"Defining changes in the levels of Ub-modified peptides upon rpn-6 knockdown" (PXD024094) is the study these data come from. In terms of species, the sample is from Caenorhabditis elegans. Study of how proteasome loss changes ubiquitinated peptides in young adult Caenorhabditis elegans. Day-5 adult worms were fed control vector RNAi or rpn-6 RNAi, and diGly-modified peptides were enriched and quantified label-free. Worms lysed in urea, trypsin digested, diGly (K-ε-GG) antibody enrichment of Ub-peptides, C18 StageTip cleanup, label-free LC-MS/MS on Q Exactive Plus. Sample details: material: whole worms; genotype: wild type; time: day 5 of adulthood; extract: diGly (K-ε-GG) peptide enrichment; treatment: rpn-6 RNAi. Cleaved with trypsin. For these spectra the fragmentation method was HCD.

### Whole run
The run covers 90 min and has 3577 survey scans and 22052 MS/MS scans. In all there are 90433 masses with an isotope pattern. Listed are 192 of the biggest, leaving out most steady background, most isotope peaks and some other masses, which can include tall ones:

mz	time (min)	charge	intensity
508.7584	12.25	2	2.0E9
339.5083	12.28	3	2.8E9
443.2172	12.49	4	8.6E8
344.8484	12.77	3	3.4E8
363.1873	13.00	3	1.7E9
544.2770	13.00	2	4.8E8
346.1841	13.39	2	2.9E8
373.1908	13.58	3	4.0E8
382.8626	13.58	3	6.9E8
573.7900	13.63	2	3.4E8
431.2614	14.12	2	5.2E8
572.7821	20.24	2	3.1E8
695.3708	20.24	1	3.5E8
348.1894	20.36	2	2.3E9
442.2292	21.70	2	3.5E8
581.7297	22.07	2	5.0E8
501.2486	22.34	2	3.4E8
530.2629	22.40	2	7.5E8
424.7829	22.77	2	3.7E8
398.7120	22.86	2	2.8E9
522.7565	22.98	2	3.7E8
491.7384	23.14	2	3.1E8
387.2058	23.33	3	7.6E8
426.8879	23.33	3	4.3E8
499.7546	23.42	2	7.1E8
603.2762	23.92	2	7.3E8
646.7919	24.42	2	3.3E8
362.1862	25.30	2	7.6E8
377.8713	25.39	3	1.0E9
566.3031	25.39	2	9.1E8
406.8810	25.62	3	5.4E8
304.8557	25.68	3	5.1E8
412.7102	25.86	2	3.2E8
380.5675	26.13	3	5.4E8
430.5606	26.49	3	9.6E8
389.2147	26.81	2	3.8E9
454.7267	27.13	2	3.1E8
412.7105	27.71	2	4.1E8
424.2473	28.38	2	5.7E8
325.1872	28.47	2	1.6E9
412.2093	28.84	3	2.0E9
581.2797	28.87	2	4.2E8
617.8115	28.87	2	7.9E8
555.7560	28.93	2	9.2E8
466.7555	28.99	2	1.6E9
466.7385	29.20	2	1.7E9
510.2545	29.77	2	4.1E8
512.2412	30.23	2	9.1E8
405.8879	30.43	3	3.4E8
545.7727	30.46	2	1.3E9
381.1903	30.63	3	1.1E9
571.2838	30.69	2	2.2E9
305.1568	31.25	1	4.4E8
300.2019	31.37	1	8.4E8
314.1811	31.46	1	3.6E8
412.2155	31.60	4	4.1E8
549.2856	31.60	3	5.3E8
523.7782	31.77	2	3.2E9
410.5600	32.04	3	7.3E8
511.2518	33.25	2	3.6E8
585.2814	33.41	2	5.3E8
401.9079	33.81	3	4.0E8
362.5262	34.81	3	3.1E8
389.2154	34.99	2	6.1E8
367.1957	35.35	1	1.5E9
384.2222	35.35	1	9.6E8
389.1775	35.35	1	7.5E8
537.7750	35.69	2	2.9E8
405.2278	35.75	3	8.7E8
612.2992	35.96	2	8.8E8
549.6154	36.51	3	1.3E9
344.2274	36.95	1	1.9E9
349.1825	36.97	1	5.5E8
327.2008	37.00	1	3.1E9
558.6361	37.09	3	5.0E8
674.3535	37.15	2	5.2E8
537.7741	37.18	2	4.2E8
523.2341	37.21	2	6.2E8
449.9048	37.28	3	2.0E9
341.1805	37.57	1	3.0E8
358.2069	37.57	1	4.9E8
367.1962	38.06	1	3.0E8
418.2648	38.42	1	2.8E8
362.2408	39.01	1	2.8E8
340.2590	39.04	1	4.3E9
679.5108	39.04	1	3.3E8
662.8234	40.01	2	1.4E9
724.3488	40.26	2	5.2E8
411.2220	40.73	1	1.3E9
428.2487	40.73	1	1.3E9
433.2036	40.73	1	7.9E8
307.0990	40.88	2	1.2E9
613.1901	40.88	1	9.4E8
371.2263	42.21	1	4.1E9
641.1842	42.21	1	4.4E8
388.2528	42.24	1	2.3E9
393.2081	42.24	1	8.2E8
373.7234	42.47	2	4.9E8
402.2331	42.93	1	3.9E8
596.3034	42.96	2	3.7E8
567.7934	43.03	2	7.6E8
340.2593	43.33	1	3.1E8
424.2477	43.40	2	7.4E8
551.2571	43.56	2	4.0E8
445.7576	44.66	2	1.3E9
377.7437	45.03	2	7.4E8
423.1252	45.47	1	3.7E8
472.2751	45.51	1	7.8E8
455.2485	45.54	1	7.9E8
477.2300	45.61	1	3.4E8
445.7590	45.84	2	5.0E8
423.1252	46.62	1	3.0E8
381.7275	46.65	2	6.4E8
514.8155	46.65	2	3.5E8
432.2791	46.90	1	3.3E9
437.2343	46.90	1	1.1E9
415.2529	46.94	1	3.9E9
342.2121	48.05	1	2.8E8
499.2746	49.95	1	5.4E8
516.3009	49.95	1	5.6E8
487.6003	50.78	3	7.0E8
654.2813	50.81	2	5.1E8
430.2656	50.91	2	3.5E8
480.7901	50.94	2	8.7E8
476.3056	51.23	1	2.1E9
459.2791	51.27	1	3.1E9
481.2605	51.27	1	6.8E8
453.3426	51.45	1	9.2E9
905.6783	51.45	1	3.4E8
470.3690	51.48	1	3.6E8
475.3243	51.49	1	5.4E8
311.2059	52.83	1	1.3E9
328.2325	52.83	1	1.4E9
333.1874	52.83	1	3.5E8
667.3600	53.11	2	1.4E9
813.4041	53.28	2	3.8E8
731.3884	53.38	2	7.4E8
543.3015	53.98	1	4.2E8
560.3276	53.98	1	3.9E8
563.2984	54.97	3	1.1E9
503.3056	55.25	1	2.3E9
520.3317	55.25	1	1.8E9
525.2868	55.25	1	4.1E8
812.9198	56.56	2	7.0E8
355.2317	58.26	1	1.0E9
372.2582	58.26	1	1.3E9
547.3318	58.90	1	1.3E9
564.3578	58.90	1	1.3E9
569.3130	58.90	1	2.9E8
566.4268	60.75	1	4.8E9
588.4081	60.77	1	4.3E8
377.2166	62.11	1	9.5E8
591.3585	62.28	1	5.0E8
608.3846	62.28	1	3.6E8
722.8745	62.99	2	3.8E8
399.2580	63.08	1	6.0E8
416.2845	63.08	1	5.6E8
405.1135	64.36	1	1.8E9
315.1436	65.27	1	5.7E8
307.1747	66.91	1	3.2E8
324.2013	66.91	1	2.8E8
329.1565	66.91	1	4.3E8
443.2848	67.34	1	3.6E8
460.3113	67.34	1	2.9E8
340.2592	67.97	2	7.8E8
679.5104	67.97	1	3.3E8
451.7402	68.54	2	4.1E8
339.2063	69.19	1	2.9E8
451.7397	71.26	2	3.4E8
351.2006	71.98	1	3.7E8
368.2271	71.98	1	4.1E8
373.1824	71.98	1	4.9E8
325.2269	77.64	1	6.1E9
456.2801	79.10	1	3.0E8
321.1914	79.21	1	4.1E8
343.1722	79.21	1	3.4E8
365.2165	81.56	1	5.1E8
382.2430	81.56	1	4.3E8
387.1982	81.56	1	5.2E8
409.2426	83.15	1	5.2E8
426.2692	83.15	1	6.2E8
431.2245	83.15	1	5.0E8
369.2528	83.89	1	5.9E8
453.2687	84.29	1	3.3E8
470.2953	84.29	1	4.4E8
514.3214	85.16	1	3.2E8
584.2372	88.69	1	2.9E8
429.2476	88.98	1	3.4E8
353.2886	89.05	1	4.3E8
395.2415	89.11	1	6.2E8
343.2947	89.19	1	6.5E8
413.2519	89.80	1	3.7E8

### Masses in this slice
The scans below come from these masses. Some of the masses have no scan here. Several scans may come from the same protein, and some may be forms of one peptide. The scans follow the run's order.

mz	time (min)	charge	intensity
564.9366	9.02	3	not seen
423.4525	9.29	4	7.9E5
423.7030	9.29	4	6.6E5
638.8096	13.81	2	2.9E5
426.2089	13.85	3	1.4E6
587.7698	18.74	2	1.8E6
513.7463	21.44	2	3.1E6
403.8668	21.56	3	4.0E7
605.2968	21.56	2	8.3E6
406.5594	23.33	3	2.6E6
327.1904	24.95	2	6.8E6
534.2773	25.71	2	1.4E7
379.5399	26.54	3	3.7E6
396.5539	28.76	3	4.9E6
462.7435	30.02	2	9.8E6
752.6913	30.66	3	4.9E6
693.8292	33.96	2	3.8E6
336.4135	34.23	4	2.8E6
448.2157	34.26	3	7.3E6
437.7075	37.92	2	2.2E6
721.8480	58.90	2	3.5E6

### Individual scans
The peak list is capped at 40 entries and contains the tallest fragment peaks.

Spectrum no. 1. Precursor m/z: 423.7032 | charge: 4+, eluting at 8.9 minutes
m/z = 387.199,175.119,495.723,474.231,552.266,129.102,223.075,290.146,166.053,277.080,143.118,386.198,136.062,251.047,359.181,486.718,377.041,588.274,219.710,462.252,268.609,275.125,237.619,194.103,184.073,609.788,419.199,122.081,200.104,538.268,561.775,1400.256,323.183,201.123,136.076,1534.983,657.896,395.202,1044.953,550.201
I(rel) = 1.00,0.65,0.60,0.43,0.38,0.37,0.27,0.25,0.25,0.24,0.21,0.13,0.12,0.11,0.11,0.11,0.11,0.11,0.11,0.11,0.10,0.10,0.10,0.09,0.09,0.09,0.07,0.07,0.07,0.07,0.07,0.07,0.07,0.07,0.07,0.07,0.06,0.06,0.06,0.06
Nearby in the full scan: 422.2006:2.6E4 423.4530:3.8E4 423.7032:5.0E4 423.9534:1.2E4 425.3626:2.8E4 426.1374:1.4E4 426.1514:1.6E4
Possible sequences: {"HHKK[+114.0429]DDDLNSPDR via the M+1 peak": 0.60, "HHK[+114.0429]KDDDLNSPDR via the M+1 peak": 0.40}
Same sequence; the site is what is uncertain.
Protein: Secreted protein (perm-2, O44145)
Interpreted peaks under the best match: 175.12: y1, 194.10: y3++, 237.62: y4++, 275.13: b2, 290.15: y2, 323.18: b4++, 387.20: y3, 419.20: precursor-NH3++++, 474.23: y4, 486.72: b7-H2O++, 495.72: b7++, 552.27: b8++, 588.27: y5

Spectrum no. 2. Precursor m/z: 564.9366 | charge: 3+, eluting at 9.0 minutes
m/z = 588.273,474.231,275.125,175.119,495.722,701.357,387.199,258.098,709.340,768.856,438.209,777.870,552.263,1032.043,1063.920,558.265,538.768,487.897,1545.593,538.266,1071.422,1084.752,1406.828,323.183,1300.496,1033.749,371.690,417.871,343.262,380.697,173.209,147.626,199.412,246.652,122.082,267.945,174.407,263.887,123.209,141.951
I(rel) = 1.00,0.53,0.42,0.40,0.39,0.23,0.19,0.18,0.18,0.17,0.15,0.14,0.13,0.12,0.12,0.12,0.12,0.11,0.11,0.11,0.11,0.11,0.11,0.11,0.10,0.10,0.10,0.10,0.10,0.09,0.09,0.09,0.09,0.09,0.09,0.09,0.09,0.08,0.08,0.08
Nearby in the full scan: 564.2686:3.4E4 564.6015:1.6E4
Possible sequences: {"HHKK[+114.0429]DDDLNSPDR via the M+2 peak": 0.65, "HHK[+114.0429]KDDDLNSPDR via the M+2 peak": 0.30}
Same sequence; the site is what is uncertain.
Protein: Secreted protein (perm-2, O44145)
Interpreted peaks under the best match: 175.12: y1, 275.13: b2, 323.18: b4++, 371.69: b5-H2O++, 380.70: b5++, 387.20: y3, 438.21: b6++, 474.23: y4, 495.72: b7++, 552.26: b8++, 558.27: precursor-H2O+++, 588.27: y5, 701.36: y6, 768.86: y12-NH3++

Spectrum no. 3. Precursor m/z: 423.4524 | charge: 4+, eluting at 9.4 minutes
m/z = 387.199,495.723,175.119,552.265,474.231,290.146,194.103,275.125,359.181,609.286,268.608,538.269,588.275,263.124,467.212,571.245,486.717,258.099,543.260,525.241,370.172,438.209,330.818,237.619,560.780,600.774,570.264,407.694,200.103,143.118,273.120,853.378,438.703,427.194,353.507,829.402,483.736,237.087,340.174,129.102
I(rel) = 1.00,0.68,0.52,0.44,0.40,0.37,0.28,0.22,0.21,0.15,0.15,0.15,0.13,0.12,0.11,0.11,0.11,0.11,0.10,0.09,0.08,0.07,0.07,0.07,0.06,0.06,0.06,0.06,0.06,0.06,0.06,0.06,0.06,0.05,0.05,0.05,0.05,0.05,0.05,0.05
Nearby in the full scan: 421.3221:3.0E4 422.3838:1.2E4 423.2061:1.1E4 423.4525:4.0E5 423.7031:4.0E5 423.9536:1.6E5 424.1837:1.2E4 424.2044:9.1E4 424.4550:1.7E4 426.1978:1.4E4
Possible sequences: {"HHKK[+114.0429]DDDLNSPDR": 0.50, "HHK[+114.0429]KDDDLNSPDR": 0.45}
Same sequence; the site is what is uncertain.
Protein: Secreted protein (perm-2, O44145)
Interpreted peaks under the best match: 175.12: y1, 194.10: y3++, 237.62: y4++, 273.12: y2-NH3, 275.13: b2, 290.15: y2, 330.82: b7+++, 370.17: y3-NH3, 387.20: y3, 438.21: b6++, 474.23: y4, 486.72: b7-H2O++, 495.72: b7++, 543.26: b8-H2O++, 552.27: b8++, 570.26: y5-H2O, 571.25: y5-NH3, 588.28: y5, 600.77: b9-NH3++, 609.29: b9++

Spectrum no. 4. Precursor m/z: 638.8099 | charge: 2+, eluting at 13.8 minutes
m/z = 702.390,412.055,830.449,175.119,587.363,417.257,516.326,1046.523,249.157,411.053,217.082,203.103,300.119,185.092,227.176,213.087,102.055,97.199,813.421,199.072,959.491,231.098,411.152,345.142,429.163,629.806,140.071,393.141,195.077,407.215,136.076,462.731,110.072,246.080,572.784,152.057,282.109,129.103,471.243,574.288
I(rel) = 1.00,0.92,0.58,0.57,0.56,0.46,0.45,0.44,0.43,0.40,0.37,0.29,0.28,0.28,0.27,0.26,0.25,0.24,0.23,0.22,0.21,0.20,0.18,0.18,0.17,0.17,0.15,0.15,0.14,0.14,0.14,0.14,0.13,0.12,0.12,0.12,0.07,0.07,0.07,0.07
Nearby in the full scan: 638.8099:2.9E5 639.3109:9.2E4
Possible sequences: {"ETSEQDAVK[+114.0429]R": 0.99}
Protein: RutC family protein C23G10.2 (C23G10.2, Q10121)
Interpreted peaks: 102.06: a1, 175.12: y1, 199.07: int SE-H2O, 203.10: a2, 213.09: b2-H2O, 217.08: int SE, 231.10: b2, 300.12: b3-H2O, 345.14: int SEQ, 407.22: y6-NH3++, 417.26: y2, 429.16: b4-H2O, 471.24: y7-H2O++, 516.33: y3, 574.29: y9++, 587.36: y4, 629.81: precursor-H2O++, 702.39: y5, 813.42: y6-NH3, 830.45: y6, 959.49: y7, 1046.52: y8

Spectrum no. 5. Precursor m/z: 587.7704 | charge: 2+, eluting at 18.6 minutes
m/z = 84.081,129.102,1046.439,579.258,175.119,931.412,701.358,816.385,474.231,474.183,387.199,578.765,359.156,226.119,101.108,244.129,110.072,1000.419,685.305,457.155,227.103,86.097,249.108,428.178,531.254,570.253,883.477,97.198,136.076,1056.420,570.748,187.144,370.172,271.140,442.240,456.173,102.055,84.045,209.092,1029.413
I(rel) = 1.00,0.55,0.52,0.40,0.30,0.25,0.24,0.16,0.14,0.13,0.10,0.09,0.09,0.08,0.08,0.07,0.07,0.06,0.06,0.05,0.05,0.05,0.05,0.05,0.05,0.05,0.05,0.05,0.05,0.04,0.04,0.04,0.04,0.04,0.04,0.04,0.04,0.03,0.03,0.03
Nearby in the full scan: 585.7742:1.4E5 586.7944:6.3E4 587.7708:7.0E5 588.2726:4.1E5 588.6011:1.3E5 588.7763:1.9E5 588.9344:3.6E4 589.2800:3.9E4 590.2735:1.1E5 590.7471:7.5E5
Possible sequences: {"KDDDLNSPDR": 0.99}
Protein: Secreted protein (perm-2, O44145)
Interpreted peaks: 84.08: immonium K-NH3, 86.10: immonium L/I, 101.11: a1, 175.12: y1, 226.12: b2-H2O, 227.10: b2-NH3, 244.13: b2, 359.16: b3, 370.17: y3-NH3, 387.20: y3, 456.17: b4-H2O, 457.16: b4-NH3, 474.18: b4, 474.23: y4, 578.77: precursor-H2O++, 579.26: precursor-NH3++, 701.36: y6, 816.39: y7, 931.41: y8, 1000.42: b9, 1029.41: y9-NH3, 1046.44: y9

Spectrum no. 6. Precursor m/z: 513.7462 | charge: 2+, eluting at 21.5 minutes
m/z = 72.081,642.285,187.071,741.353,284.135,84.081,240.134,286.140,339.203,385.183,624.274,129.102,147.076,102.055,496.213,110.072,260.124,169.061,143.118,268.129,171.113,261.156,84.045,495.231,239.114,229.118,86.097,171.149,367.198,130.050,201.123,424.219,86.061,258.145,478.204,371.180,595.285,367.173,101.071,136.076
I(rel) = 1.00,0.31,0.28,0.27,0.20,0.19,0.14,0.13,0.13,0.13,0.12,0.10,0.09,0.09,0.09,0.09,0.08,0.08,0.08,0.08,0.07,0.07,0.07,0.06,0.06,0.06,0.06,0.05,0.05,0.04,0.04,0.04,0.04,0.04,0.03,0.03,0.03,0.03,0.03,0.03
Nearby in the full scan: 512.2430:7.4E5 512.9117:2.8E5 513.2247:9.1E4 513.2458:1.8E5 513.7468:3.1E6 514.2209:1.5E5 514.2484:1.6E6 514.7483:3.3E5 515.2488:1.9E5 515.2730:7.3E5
Possible sequences: {"EGVVEQTHQ": 0.99}
Protein: RutC family protein C23G10.2 (C23G10.2, Q10121)
Interpreted peaks: 72.08: immonium V, 84.05: immonium E-H2O, 101.07: immonium Q, 102.06: a1, 110.07: immonium H, 130.05: y1-NH3, 147.08: y1, 169.06: b2-H2O, 187.07: b2, 201.12: int VE-CO, 229.12: int VE, 239.11: int TH, 258.15: a3, 268.13: b3-H2O, 284.14: y2, 286.14: b3, 367.17: y3-H2O, 367.20: b4-H2O, 371.18: y6++, 385.18: y3, 495.23: y4-H2O, 496.21: y4-NH3, 624.27: y5-H2O, 642.29: y5, 741.35: y6

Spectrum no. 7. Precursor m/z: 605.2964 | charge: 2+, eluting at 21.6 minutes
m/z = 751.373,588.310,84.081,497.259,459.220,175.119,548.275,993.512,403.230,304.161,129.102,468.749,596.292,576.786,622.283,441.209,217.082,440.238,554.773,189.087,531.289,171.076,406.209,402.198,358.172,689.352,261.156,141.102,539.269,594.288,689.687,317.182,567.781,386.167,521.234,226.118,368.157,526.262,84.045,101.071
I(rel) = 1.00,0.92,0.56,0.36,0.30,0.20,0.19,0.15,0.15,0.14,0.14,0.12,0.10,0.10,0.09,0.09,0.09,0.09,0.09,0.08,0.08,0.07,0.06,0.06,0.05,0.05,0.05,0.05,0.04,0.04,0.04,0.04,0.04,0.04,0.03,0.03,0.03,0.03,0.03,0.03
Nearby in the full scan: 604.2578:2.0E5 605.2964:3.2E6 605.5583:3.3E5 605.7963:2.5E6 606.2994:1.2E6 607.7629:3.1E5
Possible sequences: {"TDK[+114.0429]YGQVER": 0.99}
Protein: SHSP domain-containing protein (hsp-17, Q20660)
Interpreted peaks: 84.05: immonium E-H2O, 101.07: immonium Q, 175.12: y1, 189.09: a2, 217.08: b2, 304.16: y2, 358.17: int DK[+114.0429], 403.23: y3, 406.21: int K[+114.0429]Y, 441.21: b3-H2O, 459.22: b3, 497.26: y7++, 521.23: int DK[+114.0429]Y, 531.29: y4, 554.77: y8++, 588.31: y5, 594.29: a4, 596.29: precursor-H2O++, 622.28: b4, 751.37: y6, 993.51: y7

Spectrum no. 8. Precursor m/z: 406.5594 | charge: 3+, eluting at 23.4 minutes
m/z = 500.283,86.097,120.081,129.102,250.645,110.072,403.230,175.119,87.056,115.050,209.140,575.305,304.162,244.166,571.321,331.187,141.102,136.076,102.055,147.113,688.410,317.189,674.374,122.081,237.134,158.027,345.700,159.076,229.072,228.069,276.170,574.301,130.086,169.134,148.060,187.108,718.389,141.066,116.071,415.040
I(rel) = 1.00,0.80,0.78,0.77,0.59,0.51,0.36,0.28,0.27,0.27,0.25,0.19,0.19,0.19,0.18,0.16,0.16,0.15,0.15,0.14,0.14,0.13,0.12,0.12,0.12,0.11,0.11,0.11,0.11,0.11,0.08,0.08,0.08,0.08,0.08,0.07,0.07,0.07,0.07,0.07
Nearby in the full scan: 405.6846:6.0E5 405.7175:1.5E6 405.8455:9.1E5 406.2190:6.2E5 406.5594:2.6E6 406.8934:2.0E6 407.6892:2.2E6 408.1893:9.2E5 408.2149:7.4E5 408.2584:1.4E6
Possible sequences: {"FKK[+114.0429]EAPVER": 0.80, "FK[+114.0429]KEAPVER": 0.05}
Same sequence; the site is what is uncertain.
Protein: T-complex protein 1 subunit zeta (cct-6, P46550)
Interpreted peaks under the best match: 102.06: immonium E, 120.08: immonium F, 175.12: y1, 250.65: y4++, 276.17: b2, 304.16: y2, 403.23: y3, 500.28: y4, 571.32: y5, 718.39: b5

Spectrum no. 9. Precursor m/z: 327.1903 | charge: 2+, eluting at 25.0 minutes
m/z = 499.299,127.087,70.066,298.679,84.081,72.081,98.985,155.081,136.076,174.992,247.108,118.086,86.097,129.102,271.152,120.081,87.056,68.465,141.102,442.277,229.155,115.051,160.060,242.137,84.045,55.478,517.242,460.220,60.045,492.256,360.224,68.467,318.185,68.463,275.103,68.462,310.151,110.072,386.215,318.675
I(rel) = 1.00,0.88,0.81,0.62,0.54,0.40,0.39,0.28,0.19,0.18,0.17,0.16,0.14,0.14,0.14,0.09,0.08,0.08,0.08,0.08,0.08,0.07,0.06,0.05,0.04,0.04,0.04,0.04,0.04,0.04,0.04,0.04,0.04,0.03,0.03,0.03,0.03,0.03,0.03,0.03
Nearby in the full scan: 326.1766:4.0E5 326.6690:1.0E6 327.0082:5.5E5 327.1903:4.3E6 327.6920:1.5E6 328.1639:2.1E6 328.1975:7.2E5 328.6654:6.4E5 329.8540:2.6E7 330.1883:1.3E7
Possible sequences: {"GPGGRPL": 0.90}
Protein: Probable splicing factor, arginine/serine-rich 3 (rsp-3, Q9NEW6)
Interpreted peaks: 70.07: immonium P, 86.10: immonium L/I, 87.06: int GG-CO, 115.05: int GG, 127.09: a2, 155.08: b2, 229.16: y2, 271.15: int GGR, 298.68: y6++, 318.19: precursor-H2O++, 318.68: precursor-NH3++, 442.28: y4, 499.30: y5

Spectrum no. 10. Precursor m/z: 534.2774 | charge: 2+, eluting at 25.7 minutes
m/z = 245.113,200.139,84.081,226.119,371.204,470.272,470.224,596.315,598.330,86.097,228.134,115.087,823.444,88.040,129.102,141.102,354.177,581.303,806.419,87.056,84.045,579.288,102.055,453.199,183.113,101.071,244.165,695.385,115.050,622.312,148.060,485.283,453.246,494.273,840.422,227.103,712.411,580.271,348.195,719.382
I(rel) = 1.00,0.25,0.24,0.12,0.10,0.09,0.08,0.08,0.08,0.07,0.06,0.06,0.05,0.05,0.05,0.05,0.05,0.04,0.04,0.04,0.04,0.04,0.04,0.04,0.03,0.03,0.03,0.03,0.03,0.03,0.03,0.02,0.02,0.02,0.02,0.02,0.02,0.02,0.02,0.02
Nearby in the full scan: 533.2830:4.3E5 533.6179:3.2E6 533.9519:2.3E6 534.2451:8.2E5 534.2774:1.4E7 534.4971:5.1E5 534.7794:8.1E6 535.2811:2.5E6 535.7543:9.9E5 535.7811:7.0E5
Possible sequences: {"NLK[+114.0429]QPQPE": 0.99}
Protein: T-complex protein 1 subunit zeta (cct-6, P46550)
Interpreted peaks: 84.05: immonium E-H2O, 86.10: immonium L/I, 87.06: a1, 101.07: immonium Q, 102.06: immonium E, 148.06: y1, 200.14: a2, 226.12: int QP, 227.10: y2-H2O, 228.13: b2, 245.11: y2, 348.20: b5++, 354.18: int QPQ, 371.20: int K[+114.0429]Q, 453.20: y4-NH3, 453.25: b3-NH3, 470.22: y4, 470.27: b3, 580.27: y5-H2O, 581.30: b4-NH3, 596.32: int K[+114.0429]QPQ, 598.33: b4, 695.39: b5, 806.42: b6-NH3, 823.44: b6, 840.42: y6

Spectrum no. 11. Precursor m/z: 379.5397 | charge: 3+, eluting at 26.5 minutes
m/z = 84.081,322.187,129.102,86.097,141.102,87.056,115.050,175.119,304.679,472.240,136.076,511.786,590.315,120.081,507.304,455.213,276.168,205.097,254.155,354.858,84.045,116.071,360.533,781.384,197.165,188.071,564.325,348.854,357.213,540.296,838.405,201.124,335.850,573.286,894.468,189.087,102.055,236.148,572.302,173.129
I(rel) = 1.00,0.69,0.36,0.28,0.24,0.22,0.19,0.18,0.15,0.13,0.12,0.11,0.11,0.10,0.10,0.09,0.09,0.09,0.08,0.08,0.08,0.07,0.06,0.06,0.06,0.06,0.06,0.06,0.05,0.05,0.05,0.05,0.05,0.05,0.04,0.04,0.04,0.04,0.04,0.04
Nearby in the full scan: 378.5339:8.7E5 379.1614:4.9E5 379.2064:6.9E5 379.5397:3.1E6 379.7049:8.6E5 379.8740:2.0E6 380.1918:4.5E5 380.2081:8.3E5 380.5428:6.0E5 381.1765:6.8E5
Possible sequences: {"KLDDTK[+114.0429]FR": 0.99}
Protein: Probable splicing factor, arginine/serine-rich 3 (rsp-3, Q9NEW6)
Interpreted peaks: 84.08: immonium K-NH3, 86.10: immonium L/I, 120.08: immonium F, 175.12: y1, 322.19: y2, 357.21: b3, 455.21: b4-NH3, 472.24: b4, 564.33: y3, 573.29: b5

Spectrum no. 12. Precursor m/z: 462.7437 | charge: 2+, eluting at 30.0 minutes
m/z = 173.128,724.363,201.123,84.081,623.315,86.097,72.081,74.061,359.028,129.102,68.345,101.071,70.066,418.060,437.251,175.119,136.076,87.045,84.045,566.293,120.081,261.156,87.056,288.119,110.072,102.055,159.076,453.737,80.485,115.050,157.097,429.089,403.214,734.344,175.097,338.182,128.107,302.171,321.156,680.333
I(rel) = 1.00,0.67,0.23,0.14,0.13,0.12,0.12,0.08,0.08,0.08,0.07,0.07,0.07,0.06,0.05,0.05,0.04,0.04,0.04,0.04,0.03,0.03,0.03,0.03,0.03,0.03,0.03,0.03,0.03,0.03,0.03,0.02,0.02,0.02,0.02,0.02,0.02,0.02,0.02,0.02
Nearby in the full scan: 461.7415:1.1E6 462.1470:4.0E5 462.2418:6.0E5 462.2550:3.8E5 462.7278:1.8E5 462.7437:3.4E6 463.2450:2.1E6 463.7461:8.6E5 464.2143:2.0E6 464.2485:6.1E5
Possible sequences: {"TVTGEVYR": 0.99}
Protein: Small nuclear ribonucleoprotein Sm D3 (snr-1, Q17348)
Interpreted peaks: 72.08: immonium V, 74.06: a1, 84.05: immonium E-H2O, 102.06: immonium E, 136.08: immonium Y, 159.08: int TG, 173.13: a2, 175.12: y1, 201.12: b2, 288.12: int TGE, 302.17: b3, 321.16: y2-NH3, 338.18: y2, 403.21: y7-H2O++, 437.25: y3, 453.74: precursor-H2O++, 566.29: y4, 623.32: y5, 724.36: y6

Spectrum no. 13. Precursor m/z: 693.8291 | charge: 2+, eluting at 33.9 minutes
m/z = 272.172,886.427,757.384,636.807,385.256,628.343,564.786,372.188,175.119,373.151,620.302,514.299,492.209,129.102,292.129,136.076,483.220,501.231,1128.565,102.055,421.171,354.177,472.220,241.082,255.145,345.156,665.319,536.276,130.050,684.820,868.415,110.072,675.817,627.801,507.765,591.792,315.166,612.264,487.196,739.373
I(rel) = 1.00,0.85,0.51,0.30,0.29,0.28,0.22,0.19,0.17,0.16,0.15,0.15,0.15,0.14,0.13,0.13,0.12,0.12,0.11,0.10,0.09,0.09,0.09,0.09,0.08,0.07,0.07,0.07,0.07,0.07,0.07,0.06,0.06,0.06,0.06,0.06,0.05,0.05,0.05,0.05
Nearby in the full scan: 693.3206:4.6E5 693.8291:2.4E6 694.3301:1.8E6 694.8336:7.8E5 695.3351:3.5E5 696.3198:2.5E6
Possible sequences: {"[+42.0106]-SEK[+114.0429]EENELPR": 0.99}
Protein: Major facilitator superfamily (MFS) profile domain-containing protein (mfsd-8.3, Q9N3G2)
Interpreted peaks: 102.06: a1, 130.05: b1, 175.12: y1, 241.08: b2-H2O, 255.15: y2-NH3, 272.17: y2, 354.18: int EK[+114.0429]-H2O, 372.19: int EK[+114.0429], 385.26: y3, 483.22: b3-H2O, 501.23: b3, 514.30: y4, 564.79: y8++, 612.26: b4-H2O, 620.30: y9-H2O++, 628.34: y5, 684.82: precursor-H2O++, 739.37: y6-H2O, 757.38: y6, 868.42: y7-H2O, 886.43: y7, 1128.57: y8

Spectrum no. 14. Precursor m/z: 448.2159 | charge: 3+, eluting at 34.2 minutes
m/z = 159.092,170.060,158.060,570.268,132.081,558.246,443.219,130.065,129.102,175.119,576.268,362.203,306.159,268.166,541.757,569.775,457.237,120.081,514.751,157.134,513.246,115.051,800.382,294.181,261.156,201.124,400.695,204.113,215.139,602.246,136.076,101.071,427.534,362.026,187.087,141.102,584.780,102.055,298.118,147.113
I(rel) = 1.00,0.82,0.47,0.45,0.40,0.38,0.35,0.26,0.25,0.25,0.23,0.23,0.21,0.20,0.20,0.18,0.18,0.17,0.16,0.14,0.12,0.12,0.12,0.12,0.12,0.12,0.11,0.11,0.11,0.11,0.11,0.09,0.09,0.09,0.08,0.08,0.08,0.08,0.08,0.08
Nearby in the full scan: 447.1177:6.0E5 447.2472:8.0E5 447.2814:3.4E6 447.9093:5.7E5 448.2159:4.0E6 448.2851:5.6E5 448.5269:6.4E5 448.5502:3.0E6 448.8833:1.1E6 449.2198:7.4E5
Possible sequences: {"WQDLK[+114.0429]DHMR": 0.99}
Protein: Probable splicing factor, arginine/serine-rich 3 (rsp-3, Q9NEW6)
Interpreted peaks: 101.07: immonium Q, 159.09: immonium W, 175.12: y1, 298.12: b2-NH3, 306.16: y2, 400.70: y5++, 443.22: y3, 457.24: y6++, 514.75: y7++, 558.25: y4, 569.78: y8-H2O++, 570.27: y8-NH3++, 800.38: y5

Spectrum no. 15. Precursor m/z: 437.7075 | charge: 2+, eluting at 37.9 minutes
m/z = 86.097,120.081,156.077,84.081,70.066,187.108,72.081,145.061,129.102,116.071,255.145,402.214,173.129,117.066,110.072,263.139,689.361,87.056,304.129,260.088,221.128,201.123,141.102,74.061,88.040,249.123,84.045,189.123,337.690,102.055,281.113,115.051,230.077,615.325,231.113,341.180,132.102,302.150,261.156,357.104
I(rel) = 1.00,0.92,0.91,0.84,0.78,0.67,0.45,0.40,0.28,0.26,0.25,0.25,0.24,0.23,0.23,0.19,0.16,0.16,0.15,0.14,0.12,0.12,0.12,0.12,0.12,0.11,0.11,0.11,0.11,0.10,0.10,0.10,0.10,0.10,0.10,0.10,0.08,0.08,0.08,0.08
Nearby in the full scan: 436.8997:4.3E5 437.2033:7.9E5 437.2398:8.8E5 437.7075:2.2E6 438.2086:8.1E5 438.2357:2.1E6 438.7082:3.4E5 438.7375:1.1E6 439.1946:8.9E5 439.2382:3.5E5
Possible sequences: {"SGDNVFVH": 0.99}
Protein: Acetyl-CoA hydrolase (acer-1, Q18599)
Interpreted peaks: 72.08: immonium V, 87.06: immonium N, 88.04: immonium D, 110.07: immonium H, 117.07: a2, 120.08: immonium F, 145.06: b2, 156.08: y1, 255.15: y2, 260.09: b3, 357.10: b4-NH3, 402.21: y3, 615.33: y5

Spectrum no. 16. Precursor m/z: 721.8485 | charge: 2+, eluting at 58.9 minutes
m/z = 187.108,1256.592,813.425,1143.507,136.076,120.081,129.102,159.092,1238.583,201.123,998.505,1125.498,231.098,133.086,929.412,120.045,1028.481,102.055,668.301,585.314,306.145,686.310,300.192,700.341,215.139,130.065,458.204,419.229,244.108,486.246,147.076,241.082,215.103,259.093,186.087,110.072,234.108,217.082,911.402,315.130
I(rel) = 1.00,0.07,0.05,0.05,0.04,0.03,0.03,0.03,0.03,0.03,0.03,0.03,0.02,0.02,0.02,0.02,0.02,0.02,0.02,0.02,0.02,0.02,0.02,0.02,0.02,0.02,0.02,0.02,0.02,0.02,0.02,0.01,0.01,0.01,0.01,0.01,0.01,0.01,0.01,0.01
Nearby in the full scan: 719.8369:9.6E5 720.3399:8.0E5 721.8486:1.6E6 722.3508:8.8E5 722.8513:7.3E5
Possible sequences: {"EEGQK[+114.0429]GWVDIPA": 0.99}
Protein: Vacuolar protein sorting-associated protein 13 (vps-13a, Q94010)
Interpreted peaks: 102.06: a1, 159.09: immonium W, 186.09: int GQ, 187.11: y2, 215.10: int VD, 231.10: a2, 241.08: b2-H2O, 244.11: int GW, 259.09: b2, 300.19: y3, 315.13: int EGQ, 458.20: int GWVD, 486.25: int K[+114.0429]GW, 585.31: int K[+114.0429]GWV, 668.30: b5-H2O, 686.31: b5, 911.40: b7-H2O, 929.41: b7, 1028.48: b8, 1125.50: b9-H2O, 1143.51: b9, 1238.58: b10-H2O, 1256.59: b10

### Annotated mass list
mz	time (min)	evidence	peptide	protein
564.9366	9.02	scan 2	HHKK[+114.0429]DDDLNSPDR via the M+2 peak (site uncertain)	perm-2
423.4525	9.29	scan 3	HHKK[+114.0429]DDDLNSPDR (site uncertain)	perm-2
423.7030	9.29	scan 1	HHKK[+114.0429]DDDLNSPDR via the M+1 peak (site uncertain)	perm-2
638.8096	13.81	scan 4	ETSEQDAVK[+114.0429]R	C23G10.2
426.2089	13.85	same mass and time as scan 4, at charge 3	ETSEQDAVK[+114.0429]R	C23G10.2
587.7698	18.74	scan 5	KDDDLNSPDR	perm-2
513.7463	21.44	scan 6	EGVVEQTHQ	C23G10.2
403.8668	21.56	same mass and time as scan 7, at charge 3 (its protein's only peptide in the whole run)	TDK[+114.0429]YGQVER	hsp-17 (rests on one peptide)
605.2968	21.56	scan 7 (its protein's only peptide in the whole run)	TDK[+114.0429]YGQVER	hsp-17 (rests on one peptide)
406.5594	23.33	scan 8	FKK[+114.0429]EAPVER (site uncertain)	cct-6
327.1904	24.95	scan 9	GPGGRPL	rsp-3
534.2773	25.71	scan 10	NLK[+114.0429]QPQPE	cct-6
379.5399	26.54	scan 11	KLDDTK[+114.0429]FR	rsp-3
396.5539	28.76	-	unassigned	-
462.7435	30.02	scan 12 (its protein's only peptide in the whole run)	TVTGEVYR	snr-1 (rests on one peptide)
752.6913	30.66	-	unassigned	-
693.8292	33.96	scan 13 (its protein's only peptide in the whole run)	[+42.0106]-SEK[+114.0429]EENELPR	mfsd-8.3 (rests on one peptide)
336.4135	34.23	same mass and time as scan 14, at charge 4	WQDLK[+114.0429]DHMR	rsp-3
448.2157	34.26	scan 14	WQDLK[+114.0429]DHMR	rsp-3
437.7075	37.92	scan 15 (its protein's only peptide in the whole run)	SGDNVFVH	acer-1 (rests on one peptide)
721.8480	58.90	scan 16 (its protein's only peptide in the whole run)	EEGQK[+114.0429]GWVDIPA	vps-13a (rests on one peptide)

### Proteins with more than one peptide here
- Scans 1, 2, 3 and 5: 2 peptides of Secreted protein (perm-2, O44145). These scans cover residues 179-191 of its 203 residues.
- Scans 4 and 6: 2 peptides of RutC family protein C23G10.2 (C23G10.2, Q10121). These scans cover residues 20-29 and 83-91 of its 171 residues.
- Scans 8 and 10: 2 peptides of T-complex protein 1 subunit zeta (cct-6, P46550). These scans cover residues 137-145 and 532-539 of its 539 residues.
- Scans 9, 11 and 14: 3 peptides of Probable splicing factor, arginine/serine-rich 3 (rsp-3, Q9NEW6). These scans cover residues 88-94, 136-144 and 176-183 of its 258 residues.